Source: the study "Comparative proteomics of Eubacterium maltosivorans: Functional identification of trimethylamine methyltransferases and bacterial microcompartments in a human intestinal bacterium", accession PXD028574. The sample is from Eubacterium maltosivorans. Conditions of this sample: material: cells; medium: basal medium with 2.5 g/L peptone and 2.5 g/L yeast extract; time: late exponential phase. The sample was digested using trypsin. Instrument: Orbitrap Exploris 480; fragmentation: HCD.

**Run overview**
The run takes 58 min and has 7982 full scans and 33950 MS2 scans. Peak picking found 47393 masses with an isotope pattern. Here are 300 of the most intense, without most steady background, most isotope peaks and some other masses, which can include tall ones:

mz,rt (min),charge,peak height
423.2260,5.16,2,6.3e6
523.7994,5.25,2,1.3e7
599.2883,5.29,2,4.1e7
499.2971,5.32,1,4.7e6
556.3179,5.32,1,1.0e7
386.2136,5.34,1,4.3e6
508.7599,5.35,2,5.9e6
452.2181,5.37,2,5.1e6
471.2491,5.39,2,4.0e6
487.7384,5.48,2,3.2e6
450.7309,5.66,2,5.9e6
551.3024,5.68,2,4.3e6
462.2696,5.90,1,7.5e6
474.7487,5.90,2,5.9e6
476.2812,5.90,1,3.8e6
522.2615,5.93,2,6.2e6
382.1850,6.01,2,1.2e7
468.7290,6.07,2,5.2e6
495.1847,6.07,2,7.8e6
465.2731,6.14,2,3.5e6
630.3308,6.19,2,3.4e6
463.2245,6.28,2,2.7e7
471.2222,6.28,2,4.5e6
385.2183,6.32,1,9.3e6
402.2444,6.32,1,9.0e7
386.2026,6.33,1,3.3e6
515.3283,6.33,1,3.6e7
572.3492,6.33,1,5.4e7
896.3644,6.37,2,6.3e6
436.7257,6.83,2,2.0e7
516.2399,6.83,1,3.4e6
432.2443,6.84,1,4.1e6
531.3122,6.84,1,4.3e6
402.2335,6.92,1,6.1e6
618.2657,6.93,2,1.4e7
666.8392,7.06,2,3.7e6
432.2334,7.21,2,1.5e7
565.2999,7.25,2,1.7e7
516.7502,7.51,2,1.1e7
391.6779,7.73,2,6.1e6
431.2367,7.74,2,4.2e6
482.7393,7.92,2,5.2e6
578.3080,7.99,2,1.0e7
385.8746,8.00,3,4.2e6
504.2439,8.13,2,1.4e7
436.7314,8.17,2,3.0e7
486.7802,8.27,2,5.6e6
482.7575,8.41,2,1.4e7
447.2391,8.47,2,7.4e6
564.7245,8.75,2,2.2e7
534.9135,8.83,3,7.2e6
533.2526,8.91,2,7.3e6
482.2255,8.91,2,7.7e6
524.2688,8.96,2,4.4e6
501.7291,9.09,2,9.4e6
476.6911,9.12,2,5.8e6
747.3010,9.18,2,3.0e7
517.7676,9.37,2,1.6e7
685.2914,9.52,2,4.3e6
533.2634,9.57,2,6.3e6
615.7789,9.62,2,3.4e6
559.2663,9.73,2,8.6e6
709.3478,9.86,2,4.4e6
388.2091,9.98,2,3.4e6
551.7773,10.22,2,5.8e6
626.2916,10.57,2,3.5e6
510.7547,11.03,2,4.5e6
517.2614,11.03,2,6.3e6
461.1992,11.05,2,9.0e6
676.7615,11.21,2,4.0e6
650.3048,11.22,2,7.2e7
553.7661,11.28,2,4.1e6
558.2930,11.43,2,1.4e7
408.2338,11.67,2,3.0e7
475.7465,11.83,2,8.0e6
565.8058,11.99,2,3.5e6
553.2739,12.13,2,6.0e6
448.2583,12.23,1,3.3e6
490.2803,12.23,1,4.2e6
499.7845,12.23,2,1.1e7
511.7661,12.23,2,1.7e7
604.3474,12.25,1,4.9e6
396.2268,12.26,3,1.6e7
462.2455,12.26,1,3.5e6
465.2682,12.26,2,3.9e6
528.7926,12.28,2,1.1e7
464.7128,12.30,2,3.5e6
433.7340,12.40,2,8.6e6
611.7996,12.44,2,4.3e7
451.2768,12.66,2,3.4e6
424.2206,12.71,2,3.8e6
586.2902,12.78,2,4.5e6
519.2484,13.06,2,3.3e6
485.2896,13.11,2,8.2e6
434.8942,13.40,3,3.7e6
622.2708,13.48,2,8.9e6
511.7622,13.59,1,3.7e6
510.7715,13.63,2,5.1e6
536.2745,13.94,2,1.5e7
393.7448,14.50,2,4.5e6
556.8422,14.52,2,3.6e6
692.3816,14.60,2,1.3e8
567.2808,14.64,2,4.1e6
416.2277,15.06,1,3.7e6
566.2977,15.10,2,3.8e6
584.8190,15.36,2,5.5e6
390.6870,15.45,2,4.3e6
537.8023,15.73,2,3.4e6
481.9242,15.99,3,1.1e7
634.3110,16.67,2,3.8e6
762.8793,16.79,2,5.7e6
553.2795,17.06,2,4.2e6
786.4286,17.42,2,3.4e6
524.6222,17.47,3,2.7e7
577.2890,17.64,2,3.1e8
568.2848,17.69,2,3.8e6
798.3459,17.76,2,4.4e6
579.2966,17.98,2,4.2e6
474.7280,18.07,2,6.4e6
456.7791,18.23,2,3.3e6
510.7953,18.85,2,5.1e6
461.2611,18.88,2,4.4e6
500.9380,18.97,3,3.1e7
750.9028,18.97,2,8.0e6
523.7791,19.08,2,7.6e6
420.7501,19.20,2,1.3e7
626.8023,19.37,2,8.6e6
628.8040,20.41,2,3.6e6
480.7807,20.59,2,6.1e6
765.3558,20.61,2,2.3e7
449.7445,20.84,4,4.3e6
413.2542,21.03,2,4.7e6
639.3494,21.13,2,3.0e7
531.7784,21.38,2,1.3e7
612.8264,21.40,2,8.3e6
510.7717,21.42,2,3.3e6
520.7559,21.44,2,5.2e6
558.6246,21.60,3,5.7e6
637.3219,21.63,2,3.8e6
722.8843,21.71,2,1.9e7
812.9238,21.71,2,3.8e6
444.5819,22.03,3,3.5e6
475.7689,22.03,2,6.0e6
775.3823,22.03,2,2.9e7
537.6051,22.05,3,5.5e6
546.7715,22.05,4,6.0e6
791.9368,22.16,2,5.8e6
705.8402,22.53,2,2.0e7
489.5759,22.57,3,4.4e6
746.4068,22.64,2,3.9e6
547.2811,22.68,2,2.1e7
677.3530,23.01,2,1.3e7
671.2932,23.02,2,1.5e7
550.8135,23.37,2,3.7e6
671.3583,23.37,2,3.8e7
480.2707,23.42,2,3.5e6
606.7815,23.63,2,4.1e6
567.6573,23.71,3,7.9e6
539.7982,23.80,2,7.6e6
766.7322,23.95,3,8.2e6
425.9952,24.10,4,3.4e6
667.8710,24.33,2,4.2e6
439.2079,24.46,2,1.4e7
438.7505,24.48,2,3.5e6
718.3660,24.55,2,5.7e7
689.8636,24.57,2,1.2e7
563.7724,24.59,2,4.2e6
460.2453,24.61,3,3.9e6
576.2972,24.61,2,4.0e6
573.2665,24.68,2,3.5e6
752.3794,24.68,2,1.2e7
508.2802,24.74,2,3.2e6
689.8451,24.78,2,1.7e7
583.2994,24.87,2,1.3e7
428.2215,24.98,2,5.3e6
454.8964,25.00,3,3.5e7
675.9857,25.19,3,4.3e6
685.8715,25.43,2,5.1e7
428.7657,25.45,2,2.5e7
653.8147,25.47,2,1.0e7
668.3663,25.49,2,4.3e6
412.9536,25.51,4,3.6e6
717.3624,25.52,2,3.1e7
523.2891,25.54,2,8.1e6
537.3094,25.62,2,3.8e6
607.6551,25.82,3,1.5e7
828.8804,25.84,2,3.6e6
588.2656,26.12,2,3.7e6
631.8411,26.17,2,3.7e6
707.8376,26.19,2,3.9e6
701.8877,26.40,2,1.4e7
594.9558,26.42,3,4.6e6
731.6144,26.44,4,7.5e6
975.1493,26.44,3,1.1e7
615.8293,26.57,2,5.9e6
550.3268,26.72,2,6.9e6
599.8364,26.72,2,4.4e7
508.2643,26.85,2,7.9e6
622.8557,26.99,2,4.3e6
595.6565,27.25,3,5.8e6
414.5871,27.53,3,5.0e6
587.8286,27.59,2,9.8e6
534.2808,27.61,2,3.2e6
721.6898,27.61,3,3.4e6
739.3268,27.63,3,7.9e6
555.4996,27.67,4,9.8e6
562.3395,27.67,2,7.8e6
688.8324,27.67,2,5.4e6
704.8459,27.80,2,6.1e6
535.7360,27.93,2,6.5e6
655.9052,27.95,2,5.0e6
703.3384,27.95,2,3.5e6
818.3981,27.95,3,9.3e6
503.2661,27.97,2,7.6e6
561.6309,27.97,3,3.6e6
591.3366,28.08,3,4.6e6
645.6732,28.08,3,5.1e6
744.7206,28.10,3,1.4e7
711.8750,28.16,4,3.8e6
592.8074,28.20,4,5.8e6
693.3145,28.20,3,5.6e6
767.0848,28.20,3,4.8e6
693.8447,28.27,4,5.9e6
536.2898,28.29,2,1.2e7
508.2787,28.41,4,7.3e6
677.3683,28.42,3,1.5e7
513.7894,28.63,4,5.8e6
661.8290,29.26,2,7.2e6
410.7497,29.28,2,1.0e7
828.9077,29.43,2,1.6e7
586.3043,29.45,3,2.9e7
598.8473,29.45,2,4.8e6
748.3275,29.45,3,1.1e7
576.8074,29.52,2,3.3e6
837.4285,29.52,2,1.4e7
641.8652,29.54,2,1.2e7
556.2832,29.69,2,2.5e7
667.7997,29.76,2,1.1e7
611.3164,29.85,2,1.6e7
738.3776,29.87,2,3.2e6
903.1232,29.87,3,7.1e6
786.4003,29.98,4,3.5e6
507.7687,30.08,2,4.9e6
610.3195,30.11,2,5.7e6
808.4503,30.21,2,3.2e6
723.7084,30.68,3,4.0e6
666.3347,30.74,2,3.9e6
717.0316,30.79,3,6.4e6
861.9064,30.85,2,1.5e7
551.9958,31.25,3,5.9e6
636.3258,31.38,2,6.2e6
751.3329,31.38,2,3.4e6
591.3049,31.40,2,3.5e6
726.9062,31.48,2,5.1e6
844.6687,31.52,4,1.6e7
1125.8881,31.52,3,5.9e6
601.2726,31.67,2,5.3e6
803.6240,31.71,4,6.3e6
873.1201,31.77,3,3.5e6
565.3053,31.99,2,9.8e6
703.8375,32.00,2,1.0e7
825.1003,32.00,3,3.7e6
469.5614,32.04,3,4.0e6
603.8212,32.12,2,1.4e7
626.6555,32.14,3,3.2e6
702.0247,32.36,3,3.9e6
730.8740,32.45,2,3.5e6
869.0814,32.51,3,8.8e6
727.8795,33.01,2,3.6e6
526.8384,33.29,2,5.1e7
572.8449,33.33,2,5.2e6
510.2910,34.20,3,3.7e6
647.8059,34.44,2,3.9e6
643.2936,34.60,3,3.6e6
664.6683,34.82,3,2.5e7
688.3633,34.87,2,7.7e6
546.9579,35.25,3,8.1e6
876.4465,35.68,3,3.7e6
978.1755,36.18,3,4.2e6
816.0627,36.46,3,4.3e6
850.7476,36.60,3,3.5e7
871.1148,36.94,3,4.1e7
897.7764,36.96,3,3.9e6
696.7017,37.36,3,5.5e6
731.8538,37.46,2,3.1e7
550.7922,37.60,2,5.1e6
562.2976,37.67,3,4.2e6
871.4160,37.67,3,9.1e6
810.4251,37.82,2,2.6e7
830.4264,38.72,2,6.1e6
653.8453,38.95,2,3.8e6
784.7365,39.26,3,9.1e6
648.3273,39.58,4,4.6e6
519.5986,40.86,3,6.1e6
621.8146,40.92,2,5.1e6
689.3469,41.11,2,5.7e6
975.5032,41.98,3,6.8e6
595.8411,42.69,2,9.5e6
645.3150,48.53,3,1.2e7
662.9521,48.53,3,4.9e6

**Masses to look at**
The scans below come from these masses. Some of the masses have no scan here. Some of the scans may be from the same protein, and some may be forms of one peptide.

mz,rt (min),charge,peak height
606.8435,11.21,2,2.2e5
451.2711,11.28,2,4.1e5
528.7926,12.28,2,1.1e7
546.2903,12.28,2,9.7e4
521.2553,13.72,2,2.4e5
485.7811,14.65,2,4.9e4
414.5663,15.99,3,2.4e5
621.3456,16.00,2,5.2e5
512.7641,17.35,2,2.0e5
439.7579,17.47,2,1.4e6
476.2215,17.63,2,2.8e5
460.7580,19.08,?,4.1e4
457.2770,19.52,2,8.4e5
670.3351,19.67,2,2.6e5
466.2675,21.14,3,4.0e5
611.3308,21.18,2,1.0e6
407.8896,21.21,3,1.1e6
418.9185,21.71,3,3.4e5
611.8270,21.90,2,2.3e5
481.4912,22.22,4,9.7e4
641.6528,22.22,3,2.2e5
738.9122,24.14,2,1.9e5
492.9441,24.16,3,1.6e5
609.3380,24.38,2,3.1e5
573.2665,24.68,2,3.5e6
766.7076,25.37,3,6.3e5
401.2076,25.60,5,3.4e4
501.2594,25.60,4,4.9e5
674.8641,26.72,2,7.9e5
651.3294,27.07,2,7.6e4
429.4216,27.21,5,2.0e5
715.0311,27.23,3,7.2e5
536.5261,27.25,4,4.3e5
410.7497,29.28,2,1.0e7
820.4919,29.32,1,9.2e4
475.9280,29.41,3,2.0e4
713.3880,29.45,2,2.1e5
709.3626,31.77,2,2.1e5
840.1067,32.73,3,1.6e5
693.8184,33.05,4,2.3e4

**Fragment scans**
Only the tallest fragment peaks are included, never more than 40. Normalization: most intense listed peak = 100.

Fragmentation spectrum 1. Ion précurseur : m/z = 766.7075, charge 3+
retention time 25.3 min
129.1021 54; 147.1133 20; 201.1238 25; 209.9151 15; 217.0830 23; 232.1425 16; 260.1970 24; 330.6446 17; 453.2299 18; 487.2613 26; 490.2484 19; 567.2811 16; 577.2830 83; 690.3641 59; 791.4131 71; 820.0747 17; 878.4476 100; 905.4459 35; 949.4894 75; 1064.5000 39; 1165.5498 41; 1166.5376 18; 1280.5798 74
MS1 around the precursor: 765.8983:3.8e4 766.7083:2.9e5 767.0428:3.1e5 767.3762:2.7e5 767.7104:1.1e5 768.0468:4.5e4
Leading candidate: LSKNQYNGIDTDASTISDDLK (0.99)
Annotation:
129.1021 54 y1-H2O; 147.1133 20 y1; 201.1238 25 b2; 209.9151 15 ?; 217.0830 23 int(DT); 232.1425 16 ?; 260.1970 24 y2; 330.6446 17 ?; 453.2299 18 b8++; 487.2613 26 ?; 490.2484 19 y4; 567.2811 16 b10++; 577.2830 83 y5; 690.3641 59 y6; 791.4131 71 y7; 820.0747 17 ?; 878.4476 100 y8; 905.4459 35 b8; 949.4894 75 y9; 1064.5000 39 y10; 1165.5498 41 y11; 1166.5376 18 ?; 1280.5798 74 y12

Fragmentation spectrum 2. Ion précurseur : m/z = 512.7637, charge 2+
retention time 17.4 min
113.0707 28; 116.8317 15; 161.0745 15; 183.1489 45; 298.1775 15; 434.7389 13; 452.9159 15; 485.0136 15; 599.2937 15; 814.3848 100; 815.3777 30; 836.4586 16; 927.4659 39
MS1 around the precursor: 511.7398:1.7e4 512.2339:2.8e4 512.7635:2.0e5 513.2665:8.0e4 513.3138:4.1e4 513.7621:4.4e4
Leading candidate: PLSQNFYR (0.99)
Annotation:
113.0707 28 ?; 116.8317 15 ?; 161.0745 15 ?; 183.1489 45 a2; 298.1775 15 b3; 434.7389 13 ?; 452.9159 15 ?; 485.0136 15 ?; 599.2937 15 y4; 814.3848 100 y6; 815.3777 30 ?; 836.4586 16 ?; 927.4659 39 y7

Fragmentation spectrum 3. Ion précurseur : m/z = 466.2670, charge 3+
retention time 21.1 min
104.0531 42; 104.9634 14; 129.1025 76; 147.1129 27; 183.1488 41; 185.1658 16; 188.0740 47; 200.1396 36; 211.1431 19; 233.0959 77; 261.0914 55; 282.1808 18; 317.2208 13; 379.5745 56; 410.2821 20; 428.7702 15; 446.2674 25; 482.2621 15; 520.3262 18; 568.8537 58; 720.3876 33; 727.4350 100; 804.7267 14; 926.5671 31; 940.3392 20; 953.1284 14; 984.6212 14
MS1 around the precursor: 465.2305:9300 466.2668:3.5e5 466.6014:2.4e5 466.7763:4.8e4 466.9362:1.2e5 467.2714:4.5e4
Leading candidate: MEPLAKPAIEAVK (0.99)
Annotation:
104.0531 42 immonium M; 104.9634 14 ?; 129.1025 76 y1-H2O; 147.1129 27 y1; 183.1488 41 int(PL-CO); 185.1658 16 ?; 188.0740 47 ?; 200.1396 36 int(AK); 211.1431 19 int(PL); 233.0959 77 a2; 261.0914 55 b2; 282.1808 18 int(PLA); 317.2208 13 y3; 379.5745 56 y11+++; 410.2821 20 ?; 428.7702 15 ?; 446.2674 25 y4; 482.2621 15 int(PAIEA); 520.3262 18 y10++; 568.8537 58 y11++; 720.3876 33 ?; 727.4350 100 y7; 804.7267 14 ?; 926.5671 31 y9; 940.3392 20 ?; 953.1284 14 ?; 984.6212 14 ?

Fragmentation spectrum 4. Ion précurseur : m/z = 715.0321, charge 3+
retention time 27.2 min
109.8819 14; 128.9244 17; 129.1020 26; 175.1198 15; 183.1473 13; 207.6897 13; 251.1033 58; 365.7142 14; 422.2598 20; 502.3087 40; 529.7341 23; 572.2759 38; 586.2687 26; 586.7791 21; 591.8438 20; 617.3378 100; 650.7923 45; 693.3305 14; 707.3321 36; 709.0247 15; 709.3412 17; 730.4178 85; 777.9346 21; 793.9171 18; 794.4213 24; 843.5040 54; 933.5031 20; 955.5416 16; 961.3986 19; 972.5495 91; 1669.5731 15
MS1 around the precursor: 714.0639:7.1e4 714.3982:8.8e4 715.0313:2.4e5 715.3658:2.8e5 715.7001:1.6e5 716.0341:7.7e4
Leading candidate: DYSSHKENPLELLDAQKR (0.90)
Annotation:
109.8819 14 ?; 128.9244 17 ?; 129.1020 26 ?; 175.1198 15 y1; 183.1473 13 ?; 207.6897 13 ?; 251.1033 58 a2; 365.7142 14 y6++; 422.2598 20 y7++; 502.3087 40 y4; 529.7341 23 b9++; 572.2759 38 ?; 586.2687 26 b10++; 586.7791 21 ?; 591.8438 20 y10++; 617.3378 100 y5; 650.7923 45 b11++; 693.3305 14 ?; 707.3321 36 b12++; 709.0247 15 p-H2O+++; 709.3412 17 p-NH3+++; 730.4178 85 y6; 777.9346 21 ?; 793.9171 18 ?; 794.4213 24 ?; 843.5040 54 y7; 933.5031 20 ?; 955.5416 16 ?; 961.3986 19 b8; 972.5495 91 y8; 1669.5731 15 ?

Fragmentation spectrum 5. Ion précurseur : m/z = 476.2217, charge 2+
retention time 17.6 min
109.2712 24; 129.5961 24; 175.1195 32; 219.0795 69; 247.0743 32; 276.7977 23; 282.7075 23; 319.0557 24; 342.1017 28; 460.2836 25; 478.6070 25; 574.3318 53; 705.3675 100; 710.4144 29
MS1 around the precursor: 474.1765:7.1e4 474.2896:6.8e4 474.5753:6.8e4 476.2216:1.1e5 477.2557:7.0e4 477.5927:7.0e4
Leading candidate: DMMNTLAR (0.99)
Annotation:
109.2712 24 ?; 129.5961 24 ?; 175.1195 32 y1; 219.0795 69 a2; 247.0743 32 b2; 276.7977 23 ?; 282.7075 23 ?; 319.0557 24 ?; 342.1017 28 ?; 460.2836 25 y4; 478.6070 25 ?; 574.3318 53 y5; 705.3675 100 y6; 710.4144 29 ?

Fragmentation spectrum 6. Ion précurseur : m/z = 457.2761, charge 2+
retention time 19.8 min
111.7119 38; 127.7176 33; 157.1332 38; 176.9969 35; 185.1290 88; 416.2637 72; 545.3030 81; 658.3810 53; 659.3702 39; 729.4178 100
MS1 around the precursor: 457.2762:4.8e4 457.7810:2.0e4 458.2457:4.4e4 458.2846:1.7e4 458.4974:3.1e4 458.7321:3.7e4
Leading candidate: LAALEGAIR (0.99)
Annotation:
111.7119 38 ?; 127.7176 33 ?; 157.1332 38 a2; 176.9969 35 ?; 185.1290 88 b2; 416.2637 72 y4; 545.3030 81 y5; 658.3810 53 y6; 659.3702 39 ?; 729.4178 100 y7

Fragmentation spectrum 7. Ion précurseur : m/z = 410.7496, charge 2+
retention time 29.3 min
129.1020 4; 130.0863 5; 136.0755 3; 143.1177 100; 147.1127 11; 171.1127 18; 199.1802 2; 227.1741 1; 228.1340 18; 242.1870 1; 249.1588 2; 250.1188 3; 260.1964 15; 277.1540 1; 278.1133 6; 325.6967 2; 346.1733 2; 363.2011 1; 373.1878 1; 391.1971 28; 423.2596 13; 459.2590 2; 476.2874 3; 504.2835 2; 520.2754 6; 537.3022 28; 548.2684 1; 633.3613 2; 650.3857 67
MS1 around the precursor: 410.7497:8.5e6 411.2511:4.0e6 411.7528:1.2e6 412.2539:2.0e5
Leading candidate: GLLNYLK (0.98)
Annotation:
129.1020 4 y1-H2O; 130.0863 5 y1-NH3; 136.0755 3 immonium Y; 143.1177 100 a2; 147.1127 11 y1; 171.1127 18 b2; 199.1802 2 int(LL-CO); 227.1741 1 int(LL); 228.1340 18 int(LN); 242.1870 1 y2-H2O; 249.1588 2 int(YL-CO); 250.1188 3 int(NY-CO); 260.1964 15 y2; 277.1540 1 int(YL); 278.1133 6 int(NY); 325.6967 2 y5++; 346.1733 2 ?; 363.2011 1 ?; 373.1878 1 ?; 391.1971 28 int(LNY); 423.2596 13 y3; 459.2590 2 ?; 476.2874 3 ?; 504.2835 2 int(LLNY); 520.2754 6 y4-NH3; 537.3022 28 y4; 548.2684 1 ?; 633.3613 2 y5-NH3; 650.3857 67 y5

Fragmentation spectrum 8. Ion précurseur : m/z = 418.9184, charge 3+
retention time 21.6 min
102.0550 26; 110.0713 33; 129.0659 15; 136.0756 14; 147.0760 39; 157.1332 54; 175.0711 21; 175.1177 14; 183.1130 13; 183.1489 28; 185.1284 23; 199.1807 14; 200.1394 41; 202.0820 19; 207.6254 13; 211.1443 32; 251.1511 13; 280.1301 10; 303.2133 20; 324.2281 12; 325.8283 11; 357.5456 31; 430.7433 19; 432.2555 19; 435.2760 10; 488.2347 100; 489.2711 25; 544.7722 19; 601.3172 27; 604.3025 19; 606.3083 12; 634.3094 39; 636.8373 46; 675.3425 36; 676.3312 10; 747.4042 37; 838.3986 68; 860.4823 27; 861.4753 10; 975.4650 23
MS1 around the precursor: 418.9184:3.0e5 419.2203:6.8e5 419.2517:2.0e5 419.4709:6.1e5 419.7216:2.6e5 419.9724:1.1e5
Leading candidate: LAPLIISDERK (0.99)
Annotation:
102.0550 26 immonium E; 110.0713 33 ?; 129.0659 15 ?; 136.0756 14 ?; 147.0760 39 ?; 157.1332 54 a2; 175.0711 21 ?; 175.1177 14 ?; 183.1130 13 ?; 183.1489 28 ?; 185.1284 23 b2; 199.1807 14 ?; 200.1394 41 ?; 202.0820 19 ?; 207.6254 13 y3-H2O++; 211.1443 32 ?; 251.1511 13 ?; 280.1301 10 ?; 303.2133 20 y2; 324.2281 12 int(PLI); 325.8283 11 ?; 357.5456 31 y9+++; 430.7433 19 y7++; 432.2555 19 y3; 435.2760 10 ?; 488.2347 100 ?; 489.2711 25 ?; 544.7722 19 ?; 601.3172 27 ?; 604.3025 19 ?; 606.3083 12 ?; 634.3094 39 y5; 636.8373 46 ?; 675.3425 36 ?; 676.3312 10 ?; 747.4042 37 y6; 838.3986 68 ?; 860.4823 27 y7; 861.4753 10 ?; 975.4650 23 ?
Further peaks fit a co-eluting peptide: SSNIALIHYADGEKR (4+, m/z 419.22): b2 175.0711, y1 175.1177, y5 604.3025, y6 675.3425, y7 838.3986, y8 975.4650

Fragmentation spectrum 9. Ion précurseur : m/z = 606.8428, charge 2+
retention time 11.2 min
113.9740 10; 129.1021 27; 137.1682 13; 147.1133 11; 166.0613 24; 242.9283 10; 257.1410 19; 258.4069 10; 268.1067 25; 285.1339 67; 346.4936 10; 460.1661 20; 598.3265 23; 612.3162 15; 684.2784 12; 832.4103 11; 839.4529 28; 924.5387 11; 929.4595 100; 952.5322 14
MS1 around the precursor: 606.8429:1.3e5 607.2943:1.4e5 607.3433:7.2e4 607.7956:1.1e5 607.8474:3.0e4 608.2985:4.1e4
Leading candidate: RGGVQNLNLNK (0.90)
Annotation:
113.9740 10 ?; 129.1021 27 y1-H2O; 137.1682 13 ?; 147.1133 11 y1; 166.0613 24 ?; 242.9283 10 ?; 257.1410 19 ?; 258.4069 10 ?; 268.1067 25 ?; 285.1339 67 ?; 346.4936 10 ?; 460.1661 20 ?; 598.3265 23 p-NH3++; 612.3162 15 b6; 684.2784 12 ?; 832.4103 11 ?; 839.4529 28 b8; 924.5387 11 a9; 929.4595 100 ?; 952.5322 14 b9

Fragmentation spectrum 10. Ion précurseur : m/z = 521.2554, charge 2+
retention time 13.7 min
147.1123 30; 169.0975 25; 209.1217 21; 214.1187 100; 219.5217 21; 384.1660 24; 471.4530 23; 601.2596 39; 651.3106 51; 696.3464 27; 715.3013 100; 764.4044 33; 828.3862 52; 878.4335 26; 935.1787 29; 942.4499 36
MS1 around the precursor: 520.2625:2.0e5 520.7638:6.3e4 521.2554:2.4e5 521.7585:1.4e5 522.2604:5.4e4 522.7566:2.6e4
Leading candidate: VNINGSYM[Oxidation]K (0.99)
Annotation:
147.1123 30 y1; 169.0975 25 ?; 209.1217 21 ?; 214.1187 100 b2; 219.5217 21 ?; 384.1660 24 ?; 471.4530 23 ?; 601.2596 39 y5; 651.3106 51 y6-CH4SO; 696.3464 27 ?; 715.3013 100 y6; 764.4044 33 ?; 828.3862 52 y7; 878.4335 26 y8-CH4SO; 935.1787 29 ?; 942.4499 36 y8

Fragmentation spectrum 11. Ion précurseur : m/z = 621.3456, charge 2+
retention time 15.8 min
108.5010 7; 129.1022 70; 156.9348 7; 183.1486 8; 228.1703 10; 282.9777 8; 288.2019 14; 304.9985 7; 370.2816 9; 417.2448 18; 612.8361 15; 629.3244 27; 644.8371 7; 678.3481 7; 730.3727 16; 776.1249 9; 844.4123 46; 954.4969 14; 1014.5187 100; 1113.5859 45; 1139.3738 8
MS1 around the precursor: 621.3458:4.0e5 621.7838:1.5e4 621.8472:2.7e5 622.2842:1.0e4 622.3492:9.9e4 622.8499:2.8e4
Leading candidate: KVGINTPDELR (0.99)
Annotation:
108.5010 7 ?; 129.1022 70 ?; 156.9348 7 ?; 183.1486 8 ?; 228.1703 10 b2; 282.9777 8 ?; 288.2019 14 y2; 304.9985 7 ?; 370.2816 9 ?; 417.2448 18 y3; 612.8361 15 p-NH3++; 629.3244 27 y5; 644.8371 7 ?; 678.3481 7 ?; 730.3727 16 y6; 776.1249 9 ?; 844.4123 46 y7; 954.4969 14 b9; 1014.5187 100 y9; 1113.5859 45 y10; 1139.3738 8 ?

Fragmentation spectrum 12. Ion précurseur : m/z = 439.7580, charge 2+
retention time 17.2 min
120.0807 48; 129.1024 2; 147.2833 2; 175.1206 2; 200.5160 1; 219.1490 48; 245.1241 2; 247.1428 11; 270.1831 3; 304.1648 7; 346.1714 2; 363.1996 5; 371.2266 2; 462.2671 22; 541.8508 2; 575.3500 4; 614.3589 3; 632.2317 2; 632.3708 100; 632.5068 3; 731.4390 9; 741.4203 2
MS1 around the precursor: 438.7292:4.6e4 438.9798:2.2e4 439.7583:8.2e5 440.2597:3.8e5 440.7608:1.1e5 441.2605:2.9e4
Leading candidate: FVGIVTSR (0.99)
Annotation:
120.0807 48 immonium F; 129.1024 2 ?; 147.2833 2 ?; 175.1206 2 y1; 200.5160 1 ?; 219.1490 48 a2; 245.1241 2 y2-NH3; 247.1428 11 b2; 270.1831 3 int(VGI); 304.1648 7 b3; 346.1714 2 y3-NH3; 363.1996 5 y3; 371.2266 2 int(GIVT); 462.2671 22 y4; 541.8508 2 ?; 575.3500 4 y5; 614.3589 3 y6-H2O; 632.2317 2 ?; 632.3708 100 y6; 632.5068 3 ?; 731.4390 9 y7; 741.4203 2 ?

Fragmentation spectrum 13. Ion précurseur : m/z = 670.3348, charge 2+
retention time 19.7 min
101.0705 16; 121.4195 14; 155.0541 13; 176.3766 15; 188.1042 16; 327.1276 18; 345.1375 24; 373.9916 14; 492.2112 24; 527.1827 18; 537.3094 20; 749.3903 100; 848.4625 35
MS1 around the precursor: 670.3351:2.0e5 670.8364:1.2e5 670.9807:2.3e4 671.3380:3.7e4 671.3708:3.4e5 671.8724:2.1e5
Leading candidate: DTQFVPDRFSK (0.90)
Annotation:
101.0705 16 immonium Q; 121.4195 14 ?; 155.0541 13 ?; 176.3766 15 ?; 188.1042 16 ?; 327.1276 18 b3-H2O; 345.1375 24 b3; 373.9916 14 ?; 492.2112 24 b4; 527.1827 18 ?; 537.3094 20 y4; 749.3903 100 y6; 848.4625 35 y7

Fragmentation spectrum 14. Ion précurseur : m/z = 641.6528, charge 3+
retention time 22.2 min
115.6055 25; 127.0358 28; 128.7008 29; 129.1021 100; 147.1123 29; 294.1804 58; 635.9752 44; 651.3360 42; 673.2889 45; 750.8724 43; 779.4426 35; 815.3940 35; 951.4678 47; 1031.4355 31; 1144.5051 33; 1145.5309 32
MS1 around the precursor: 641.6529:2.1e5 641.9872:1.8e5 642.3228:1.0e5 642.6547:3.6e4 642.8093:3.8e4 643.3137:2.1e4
Leading candidate: NRDTGEQETLKIDEFK (0.90)
Annotation:
115.6055 25 ?; 127.0358 28 ?; 128.7008 29 ?; 129.1021 100 y1-H2O; 147.1123 29 y1; 294.1804 58 y2; 635.9752 44 p-NH3+++; 651.3360 42 y5; 673.2889 45 b6; 750.8724 43 b13++; 779.4426 35 y6; 815.3940 35 b14++; 951.4678 47 ?; 1031.4355 31 b9; 1144.5051 33 b10; 1145.5309 32 ?

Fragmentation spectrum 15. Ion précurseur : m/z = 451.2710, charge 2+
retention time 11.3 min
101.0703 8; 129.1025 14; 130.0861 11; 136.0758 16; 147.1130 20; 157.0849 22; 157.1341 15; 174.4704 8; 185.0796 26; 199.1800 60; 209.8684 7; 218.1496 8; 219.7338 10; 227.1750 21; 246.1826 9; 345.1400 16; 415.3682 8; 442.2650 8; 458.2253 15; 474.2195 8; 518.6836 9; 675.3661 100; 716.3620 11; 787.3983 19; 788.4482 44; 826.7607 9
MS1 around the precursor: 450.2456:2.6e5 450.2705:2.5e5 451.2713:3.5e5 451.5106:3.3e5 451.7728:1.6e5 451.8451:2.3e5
Leading candidate: ILSEQIAK (0.95)
Annotation:
101.0703 8 immonium Q; 129.1025 14 y1-H2O; 130.0861 11 y1-NH3; 136.0758 16 ?; 147.1130 20 y1; 157.0849 22 ?; 157.1341 15 ?; 174.4704 8 ?; 185.0796 26 ?; 199.1800 60 a2; 209.8684 7 ?; 218.1496 8 y2; 219.7338 10 ?; 227.1750 21 b2; 246.1826 9 ?; 345.1400 16 int(SEQ); 415.3682 8 ?; 442.2650 8 p-H2O++; 458.2253 15 int(LSEQ); 474.2195 8 ?; 518.6836 9 ?; 675.3661 100 y6; 716.3620 11 ?; 787.3983 19 ?; 788.4482 44 y7; 826.7607 9 ?

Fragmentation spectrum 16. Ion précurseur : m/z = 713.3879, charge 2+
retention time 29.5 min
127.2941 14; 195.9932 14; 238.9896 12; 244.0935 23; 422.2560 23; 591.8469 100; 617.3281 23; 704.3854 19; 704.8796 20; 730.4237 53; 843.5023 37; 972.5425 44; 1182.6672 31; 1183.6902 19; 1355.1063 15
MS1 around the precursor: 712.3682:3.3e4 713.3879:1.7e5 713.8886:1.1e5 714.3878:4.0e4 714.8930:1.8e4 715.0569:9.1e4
Against scan 4, this peptide measures about 717.31 Da lighter. Recurring here: scan 4's y5, y6, y7, y7++, y8 and y10++.
Leading candidate: ENPLELLDAQKR (0.90)
Annotation:
127.2941 14 ?; 195.9932 14 ?; 238.9896 12 ?; 244.0935 23 b2; 422.2560 23 y7++; 591.8469 100 y10++; 617.3281 23 y5; 704.3854 19 p-H2O++; 704.8796 20 p-NH3++; 730.4237 53 y6; 843.5023 37 y7; 972.5425 44 y8; 1182.6672 31 y10; 1183.6902 19 ?; 1355.1063 15 ?

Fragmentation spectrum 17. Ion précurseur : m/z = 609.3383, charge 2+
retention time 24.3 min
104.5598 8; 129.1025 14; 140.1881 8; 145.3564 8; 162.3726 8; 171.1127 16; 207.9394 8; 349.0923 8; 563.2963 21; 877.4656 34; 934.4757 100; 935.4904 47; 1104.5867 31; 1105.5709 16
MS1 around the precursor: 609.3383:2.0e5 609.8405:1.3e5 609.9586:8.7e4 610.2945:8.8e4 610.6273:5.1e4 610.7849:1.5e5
Leading candidate: IGIGGGSIC[Propionamide]ITR (0.35); alternatively another sequence or form (0.65)
Annotation:
104.5598 8 ?; 129.1025 14 ?; 140.1881 8 ?; 145.3564 8 ?; 162.3726 8 ?; 171.1127 16 b2; 207.9394 8 ?; 349.0923 8 ?; 563.2963 21 y4; 877.4656 34 ?; 934.4757 100 y9; 935.4904 47 ?; 1104.5867 31 y11; 1105.5709 16 ?

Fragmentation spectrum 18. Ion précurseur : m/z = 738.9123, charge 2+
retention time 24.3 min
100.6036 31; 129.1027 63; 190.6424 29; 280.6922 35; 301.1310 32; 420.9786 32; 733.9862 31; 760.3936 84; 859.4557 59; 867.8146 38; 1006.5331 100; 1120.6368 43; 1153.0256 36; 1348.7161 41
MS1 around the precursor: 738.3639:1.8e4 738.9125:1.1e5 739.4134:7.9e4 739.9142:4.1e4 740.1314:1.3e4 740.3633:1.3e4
Leading candidate: KTQLFVITDNAAR (0.90)
Annotation:
100.6036 31 ?; 129.1027 63 ?; 190.6424 29 ?; 280.6922 35 ?; 301.1310 32 ?; 420.9786 32 ?; 733.9862 31 ?; 760.3936 84 y7; 859.4557 59 y8; 867.8146 38 ?; 1006.5331 100 y9; 1120.6368 43 ?; 1153.0256 36 ?; 1348.7161 41 y12

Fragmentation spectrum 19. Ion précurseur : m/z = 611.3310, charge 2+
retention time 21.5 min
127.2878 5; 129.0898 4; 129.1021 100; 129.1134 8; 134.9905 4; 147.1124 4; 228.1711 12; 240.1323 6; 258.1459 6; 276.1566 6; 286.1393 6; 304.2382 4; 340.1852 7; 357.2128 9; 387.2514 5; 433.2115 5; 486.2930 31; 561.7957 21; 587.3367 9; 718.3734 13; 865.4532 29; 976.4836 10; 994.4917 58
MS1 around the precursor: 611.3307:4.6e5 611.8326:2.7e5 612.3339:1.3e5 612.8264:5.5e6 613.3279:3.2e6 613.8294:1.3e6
Leading candidate: VKEFMTPLEK (0.99)
Annotation:
127.2878 5 ?; 129.0898 4 ?; 129.1021 100 y1-H2O; 129.1134 8 ?; 134.9905 4 ?; 147.1124 4 y1; 228.1711 12 b2; 240.1323 6 ?; 258.1459 6 y2-H2O; 276.1566 6 y2; 286.1393 6 ?; 304.2382 4 ?; 340.1852 7 b3-NH3; 357.2128 9 b3; 387.2514 5 ?; 433.2115 5 ?; 486.2930 31 y4; 561.7957 21 y9++; 587.3367 9 y5; 718.3734 13 y6; 865.4532 29 y7; 976.4836 10 y8-H2O; 994.4917 58 y8

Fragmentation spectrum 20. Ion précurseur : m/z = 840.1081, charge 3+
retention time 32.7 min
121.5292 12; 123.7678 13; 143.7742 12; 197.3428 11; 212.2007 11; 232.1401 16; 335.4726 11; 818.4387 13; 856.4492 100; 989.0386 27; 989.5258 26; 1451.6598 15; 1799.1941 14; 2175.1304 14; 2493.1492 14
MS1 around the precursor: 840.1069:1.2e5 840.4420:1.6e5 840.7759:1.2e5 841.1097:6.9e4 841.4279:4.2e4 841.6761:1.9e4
Leading candidate: EANNIIWDHKLNTLPIVAEDGR (0.60); alternatively another sequence or form (0.40)
Annotation:
121.5292 12 ?; 123.7678 13 ?; 143.7742 12 ?; 197.3428 11 ?; 212.2007 11 ?; 232.1401 16 y2; 335.4726 11 ?; 818.4387 13 ?; 856.4492 100 y8; 989.0386 27 y17++; 989.5258 26 ?; 1451.6598 15 ?; 1799.1941 14 ?; 2175.1304 14 ?; 2493.1492 14 ?

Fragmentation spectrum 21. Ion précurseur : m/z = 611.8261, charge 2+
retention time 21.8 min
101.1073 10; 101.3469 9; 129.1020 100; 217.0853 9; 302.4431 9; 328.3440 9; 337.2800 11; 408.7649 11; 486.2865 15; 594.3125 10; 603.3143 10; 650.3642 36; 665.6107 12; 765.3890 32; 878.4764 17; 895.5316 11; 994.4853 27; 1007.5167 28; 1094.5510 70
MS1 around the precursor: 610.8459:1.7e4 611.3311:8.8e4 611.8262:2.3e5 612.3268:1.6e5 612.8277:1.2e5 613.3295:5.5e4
Leading candidate: KSELDAYLQR (0.99)
Annotation:
101.1073 10 a1; 101.3469 9 ?; 129.1020 100 ?; 217.0853 9 ?; 302.4431 9 ?; 328.3440 9 ?; 337.2800 11 ?; 408.7649 11 ?; 486.2865 15 ?; 594.3125 10 ?; 603.3143 10 p-NH3++; 650.3642 36 y5; 665.6107 12 ?; 765.3890 32 y6; 878.4764 17 y7; 895.5316 11 ?; 994.4853 27 ?; 1007.5167 28 y8; 1094.5510 70 y9

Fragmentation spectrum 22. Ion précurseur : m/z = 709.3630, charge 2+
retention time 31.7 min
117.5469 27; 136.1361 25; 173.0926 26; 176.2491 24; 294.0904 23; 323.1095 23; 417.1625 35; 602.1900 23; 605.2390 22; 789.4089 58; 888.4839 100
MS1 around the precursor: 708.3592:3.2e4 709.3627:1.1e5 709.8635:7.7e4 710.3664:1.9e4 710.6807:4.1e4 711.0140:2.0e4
Leading candidate: TADEIVSVLDEAR (0.90)
Annotation:
117.5469 27 ?; 136.1361 25 ?; 173.0926 26 b2; 176.2491 24 ?; 294.0904 23 ?; 323.1095 23 ?; 417.1625 35 b4; 602.1900 23 ?; 605.2390 22 ?; 789.4089 58 y7; 888.4839 100 y8

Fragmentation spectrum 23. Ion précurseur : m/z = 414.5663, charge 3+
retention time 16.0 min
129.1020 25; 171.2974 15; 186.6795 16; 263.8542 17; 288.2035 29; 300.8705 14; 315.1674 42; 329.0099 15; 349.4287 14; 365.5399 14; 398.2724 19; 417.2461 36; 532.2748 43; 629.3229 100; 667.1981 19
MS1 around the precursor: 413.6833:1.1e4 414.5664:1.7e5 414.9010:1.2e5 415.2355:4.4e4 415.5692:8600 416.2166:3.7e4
The same neutral mass as scan 11, in a different charge state and at about the same time. Recurring here: that scan's y2, y3 and y5.
Leading candidate: KVGINTPDELR (0.99)
Annotation:
129.1020 25 ?; 171.2974 15 ?; 186.6795 16 ?; 263.8542 17 ?; 288.2035 29 y2; 300.8705 14 ?; 315.1674 42 y5++; 329.0099 15 ?; 349.4287 14 ?; 365.5399 14 ?; 398.2724 19 b4; 417.2461 36 y3; 532.2748 43 y4; 629.3229 100 y5; 667.1981 19 ?

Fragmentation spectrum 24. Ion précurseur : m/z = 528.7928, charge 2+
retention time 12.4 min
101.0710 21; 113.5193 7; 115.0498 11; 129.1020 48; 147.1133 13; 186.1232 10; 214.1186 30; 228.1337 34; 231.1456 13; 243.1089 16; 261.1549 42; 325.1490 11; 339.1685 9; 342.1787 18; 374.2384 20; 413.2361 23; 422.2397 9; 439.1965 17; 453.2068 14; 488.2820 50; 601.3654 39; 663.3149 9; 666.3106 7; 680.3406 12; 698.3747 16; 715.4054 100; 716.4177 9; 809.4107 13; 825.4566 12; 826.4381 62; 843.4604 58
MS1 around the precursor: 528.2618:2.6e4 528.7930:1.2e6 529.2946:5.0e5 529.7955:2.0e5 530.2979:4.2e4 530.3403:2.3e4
Leading candidate: GGVQNLNLNK (0.99)
Annotation:
101.0710 21 immonium Q; 113.5193 7 ?; 115.0498 11 b2; 129.1020 48 y1-H2O; 147.1133 13 y1; 186.1232 10 a3; 214.1186 30 b3; 228.1337 34 int(VQ); 231.1456 13 ?; 243.1089 16 int(QN); 261.1549 42 y2; 325.1490 11 b4-NH3; 339.1685 9 ?; 342.1787 18 b4; 374.2384 20 y3; 413.2361 23 ?; 422.2397 9 y7++; 439.1965 17 b5-NH3; 453.2068 14 ?; 488.2820 50 y4; 601.3654 39 y5; 663.3149 9 ?; 666.3106 7 b7-NH3; 680.3406 12 ?; 698.3747 16 y6-NH3; 715.4054 100 y6; 716.4177 9 ?; 809.4107 13 ?; 825.4566 12 ?; 826.4381 62 y7-NH3; 843.4604 58 y7

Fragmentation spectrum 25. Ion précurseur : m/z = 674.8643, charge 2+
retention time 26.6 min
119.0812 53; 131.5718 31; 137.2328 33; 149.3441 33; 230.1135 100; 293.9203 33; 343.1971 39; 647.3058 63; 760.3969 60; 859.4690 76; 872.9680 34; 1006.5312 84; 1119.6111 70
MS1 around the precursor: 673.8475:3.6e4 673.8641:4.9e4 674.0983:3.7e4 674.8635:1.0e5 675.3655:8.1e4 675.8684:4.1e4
Relative to scan 18, this peptide measures about 128.10 Da lighter. Recurring here: scan 18's y7, y8 and y9.
Leading candidate: TQLFVITDNAAR (0.90)
Annotation:
119.0812 53 ?; 131.5718 31 ?; 137.2328 33 ?; 149.3441 33 ?; 230.1135 100 b2; 293.9203 33 ?; 343.1971 39 b3; 647.3058 63 y6; 760.3969 60 y7; 859.4690 76 y8; 872.9680 34 ?; 1006.5312 84 y9; 1119.6111 70 y10

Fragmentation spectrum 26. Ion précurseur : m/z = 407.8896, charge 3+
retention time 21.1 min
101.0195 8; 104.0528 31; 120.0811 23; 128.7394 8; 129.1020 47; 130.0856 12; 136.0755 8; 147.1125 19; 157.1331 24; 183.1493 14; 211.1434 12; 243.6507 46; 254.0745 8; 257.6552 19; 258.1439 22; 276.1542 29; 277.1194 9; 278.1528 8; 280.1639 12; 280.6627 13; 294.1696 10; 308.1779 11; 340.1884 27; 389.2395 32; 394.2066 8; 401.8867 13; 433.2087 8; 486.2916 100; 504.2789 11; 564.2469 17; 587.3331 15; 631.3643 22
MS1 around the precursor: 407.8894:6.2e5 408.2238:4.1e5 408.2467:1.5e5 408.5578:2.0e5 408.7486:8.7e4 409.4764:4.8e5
The same neutral mass as scan 19, in a different charge state and at about the same time. The peaks in common include that scan's y1, y2, y4 and y5.
Leading candidate: VKEFMTPLEK (0.99)
Annotation:
101.0195 8 ?; 104.0528 31 immonium M; 120.0811 23 immonium F; 128.7394 8 ?; 129.1020 47 y1-H2O; 130.0856 12 y1-NH3; 136.0755 8 ?; 147.1125 19 y1; 157.1331 24 ?; 183.1493 14 ?; 211.1434 12 b2-NH3; 243.6507 46 y4++; 254.0745 8 ?; 257.6552 19 ?; 258.1439 22 y2-H2O; 276.1542 29 y2; 277.1194 9 int(EF); 278.1528 8 ?; 280.1639 12 ?; 280.6627 13 ?; 294.1696 10 y5++; 308.1779 11 ?; 340.1884 27 b3-NH3; 389.2395 32 y3; 394.2066 8 ?; 401.8867 13 p-H2O+++; 433.2087 8 ?; 486.2916 100 y4; 504.2789 11 b4; 564.2469 17 ?; 587.3331 15 y5; 631.3643 22 ?

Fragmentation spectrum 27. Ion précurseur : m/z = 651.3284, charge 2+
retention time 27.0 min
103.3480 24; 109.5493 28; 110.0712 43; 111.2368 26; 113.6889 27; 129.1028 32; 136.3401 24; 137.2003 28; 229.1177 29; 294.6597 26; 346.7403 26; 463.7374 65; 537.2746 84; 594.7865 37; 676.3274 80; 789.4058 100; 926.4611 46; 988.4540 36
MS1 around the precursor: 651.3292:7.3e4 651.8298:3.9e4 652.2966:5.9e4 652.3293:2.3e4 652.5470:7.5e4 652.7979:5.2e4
Leading candidate: IDFHLEDSIGR (0.99)
Annotation:
103.3480 24 ?; 109.5493 28 ?; 110.0712 43 immonium H; 111.2368 26 ?; 113.6889 27 ?; 129.1028 32 ?; 136.3401 24 ?; 137.2003 28 ?; 229.1177 29 b2; 294.6597 26 ?; 346.7403 26 ?; 463.7374 65 y8++; 537.2746 84 y9++; 594.7865 37 y10++; 676.3274 80 y6; 789.4058 100 y7; 926.4611 46 y8; 988.4540 36 ?

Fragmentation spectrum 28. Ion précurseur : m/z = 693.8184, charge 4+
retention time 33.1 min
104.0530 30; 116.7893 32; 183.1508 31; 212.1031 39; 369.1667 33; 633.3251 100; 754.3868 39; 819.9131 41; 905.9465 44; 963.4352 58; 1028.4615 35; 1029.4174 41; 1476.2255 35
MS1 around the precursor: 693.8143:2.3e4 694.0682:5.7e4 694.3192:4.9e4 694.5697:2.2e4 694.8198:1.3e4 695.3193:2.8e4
Leading candidate: GGPIFDMEDGDMEIGMGIHGEPGVRR (0.60); alternatively another sequence or form (0.40)
Annotation:
104.0530 30 immonium M; 116.7893 32 ?; 183.1508 31 ?; 212.1031 39 b3; 369.1667 33 ?; 633.3251 100 y12++; 754.3868 39 y14++; 819.9131 41 y15++; 905.9465 44 y17++; 963.4352 58 y18++; 1028.4615 35 ?; 1029.4174 41 ?; 1476.2255 35 ?

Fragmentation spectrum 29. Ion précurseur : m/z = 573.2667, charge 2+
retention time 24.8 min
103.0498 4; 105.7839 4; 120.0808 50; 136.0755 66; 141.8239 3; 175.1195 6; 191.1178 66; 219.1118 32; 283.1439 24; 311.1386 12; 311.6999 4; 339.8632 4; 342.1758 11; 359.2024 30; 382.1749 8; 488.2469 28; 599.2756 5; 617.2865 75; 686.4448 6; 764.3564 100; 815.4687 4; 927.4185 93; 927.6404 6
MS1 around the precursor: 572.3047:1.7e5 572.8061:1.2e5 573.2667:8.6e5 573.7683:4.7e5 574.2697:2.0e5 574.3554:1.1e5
Leading candidate: AFYFEEPSR (0.99)
Annotation:
103.0498 4 ?; 105.7839 4 ?; 120.0808 50 immonium F; 136.0755 66 immonium Y; 141.8239 3 ?; 175.1195 6 y1; 191.1178 66 a2; 219.1118 32 b2; 283.1439 24 int(FY-CO); 311.1386 12 int(FY); 311.6999 4 ?; 339.8632 4 ?; 342.1758 11 y3-NH3; 359.2024 30 y3; 382.1749 8 b3; 488.2469 28 y4; 599.2756 5 y5-H2O; 617.2865 75 y5; 686.4448 6 ?; 764.3564 100 y6; 815.4687 4 ?; 927.4185 93 y7; 927.6404 6 ?

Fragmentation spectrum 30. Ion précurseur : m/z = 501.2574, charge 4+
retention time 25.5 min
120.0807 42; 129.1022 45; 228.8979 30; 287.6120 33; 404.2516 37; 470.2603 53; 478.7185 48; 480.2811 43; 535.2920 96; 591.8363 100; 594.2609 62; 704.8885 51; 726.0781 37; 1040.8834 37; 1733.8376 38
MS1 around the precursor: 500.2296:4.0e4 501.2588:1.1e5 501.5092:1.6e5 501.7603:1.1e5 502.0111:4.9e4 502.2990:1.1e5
Leading candidate: NNHIDPELFDKYKVNR (0.90)
Annotation:
120.0807 42 immonium F; 129.1022 45 ?; 228.8979 30 ?; 287.6120 33 ?; 404.2516 37 y6++; 470.2603 53 y11+++; 478.7185 48 ?; 480.2811 43 ?; 535.2920 96 y8++; 591.8363 100 y9++; 594.2609 62 b5; 704.8885 51 y11++; 726.0781 37 ?; 1040.8834 37 ?; 1733.8376 38 ?

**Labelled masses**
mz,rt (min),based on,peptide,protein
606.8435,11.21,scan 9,RGGVQNLNLNK,Competence protein TfoX (A0A4P9CCL5)
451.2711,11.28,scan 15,ILSEQIAK,DegV family protein (A0A4P9C3F9)
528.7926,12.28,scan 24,GGVQNLNLNK,Competence protein TfoX (A0A4P9CCL5)
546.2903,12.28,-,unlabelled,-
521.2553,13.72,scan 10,VNINGSYM[Oxidation]K,IMP dehydrogenase (A0A4P9C9K0)
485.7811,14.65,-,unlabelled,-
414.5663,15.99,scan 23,KVGINTPDELR,Competence protein TfoX (A0A4P9CCL5)
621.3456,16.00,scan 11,KVGINTPDELR,Competence protein TfoX (A0A4P9CCL5)
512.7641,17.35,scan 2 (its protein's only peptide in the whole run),PLSQNFYR,Xaa-Pro aminopeptidase (A0A4P9C997) (rests on one peptide)
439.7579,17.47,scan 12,FVGIVTSR,IMP dehydrogenase (A0A4P9C9K0)
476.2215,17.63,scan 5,DMMNTLAR,Citrate synthase (A0A4P9C778)
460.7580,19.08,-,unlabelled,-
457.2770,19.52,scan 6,LAALEGAIR,Competence protein TfoX (A0A4P9CCL5)
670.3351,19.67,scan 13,DTQFVPDRFSK,valS
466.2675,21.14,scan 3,MEPLAKPAIEAVK,valS
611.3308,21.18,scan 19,VKEFMTPLEK,IMP dehydrogenase (A0A4P9C9K0)
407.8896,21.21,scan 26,VKEFMTPLEK,IMP dehydrogenase (A0A4P9C9K0)
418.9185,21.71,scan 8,LAPLIISDERK,Citrate synthase (A0A4P9C778)
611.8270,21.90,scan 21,KSELDAYLQR,thrS
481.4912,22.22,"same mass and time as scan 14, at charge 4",NRDTGEQETLKIDEFK,thrS
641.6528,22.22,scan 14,NRDTGEQETLKIDEFK,thrS
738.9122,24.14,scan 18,KTQLFVITDNAAR,valS
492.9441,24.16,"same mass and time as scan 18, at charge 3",KTQLFVITDNAAR,valS
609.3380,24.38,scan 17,IGIGGGSIC[Propionamide]ITR (only a guess),"IMP dehydrogenase (A0A4P9C9K0), if the peptide is right"
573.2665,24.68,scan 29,AFYFEEPSR,IMP dehydrogenase (A0A4P9C9K0)
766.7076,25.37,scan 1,LSKNQYNGIDTDASTISDDLK,rfbB
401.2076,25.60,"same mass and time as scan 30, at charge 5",NNHIDPELFDKYKVNR,Citrate synthase (A0A4P9C778)
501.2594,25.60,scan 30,NNHIDPELFDKYKVNR,Citrate synthase (A0A4P9C778)
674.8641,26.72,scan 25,TQLFVITDNAAR,valS
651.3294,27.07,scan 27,IDFHLEDSIGR,thrS
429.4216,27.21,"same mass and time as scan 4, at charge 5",DYSSHKENPLELLDAQKR,IMP dehydrogenase (A0A4P9C9K0)
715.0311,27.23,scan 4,DYSSHKENPLELLDAQKR,IMP dehydrogenase (A0A4P9C9K0)
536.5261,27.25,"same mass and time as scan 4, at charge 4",DYSSHKENPLELLDAQKR,IMP dehydrogenase (A0A4P9C9K0)
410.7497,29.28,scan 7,GLLNYLK,rpsO
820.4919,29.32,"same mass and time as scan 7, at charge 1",GLLNYLK,rpsO
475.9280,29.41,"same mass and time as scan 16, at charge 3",ENPLELLDAQKR,IMP dehydrogenase (A0A4P9C9K0)
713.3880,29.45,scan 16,ENPLELLDAQKR,IMP dehydrogenase (A0A4P9C9K0)
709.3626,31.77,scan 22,TADEIVSVLDEAR,DegV family protein (A0A4P9C3F9)
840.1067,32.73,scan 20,EANNIIWDHKLNTLPIVAEDGR (uncertain),"IMP dehydrogenase (A0A4P9C9K0), if the peptide is right"
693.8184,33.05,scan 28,GGPIFDMEDGDMEIGMGIHGEPGVRR (uncertain),"Dihydroxyacetone kinase subunit DhaK (A0A4P9CD33), if the peptide is right"

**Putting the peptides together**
- Scans 3, 13, 18 and 25: 4 peptides of Valine--tRNA ligase (valS, A0A4P9C404). These scans cover residues 366-378, 381-391 and 753-765 of its 882 residues.
- Scans 4, 10, 12, 16, 19, 26 and 29: 6 peptides of IMP dehydrogenase (CPZ25_008460, A0A4P9C9K0). These scans cover residues 2-10, 143-150, 163-172, 214-231 and 395-403 of its 502 residues. Scans 17 and 20 may belong here too.
- Scans 5, 8 and 30: 3 peptides of Citrate synthase (CPZ25_003670, A0A4P9C778). These scans cover residues 22-37, 143-150 and 370-380 of its 453 residues.
- Scans 6, 9, 11, 23 and 24: 4 peptides of Competence protein TfoX (CPZ25_019325, A0A4P9CCL5). These scans cover residues 26-36 and 49-68 of its 92 residues.
- Scans 14, 21 and 27: 3 peptides of Threonine--tRNA ligase (thrS, A0A4P9C758). These scans cover residues 224-233, 463-473 and 607-622 of its 637 residues.
- Scans 15 and 22: 2 peptides of DegV family protein (CPZ25_000415, A0A4P9C3F9). These scans cover residues 139-151 and 211-218 of its 281 residues.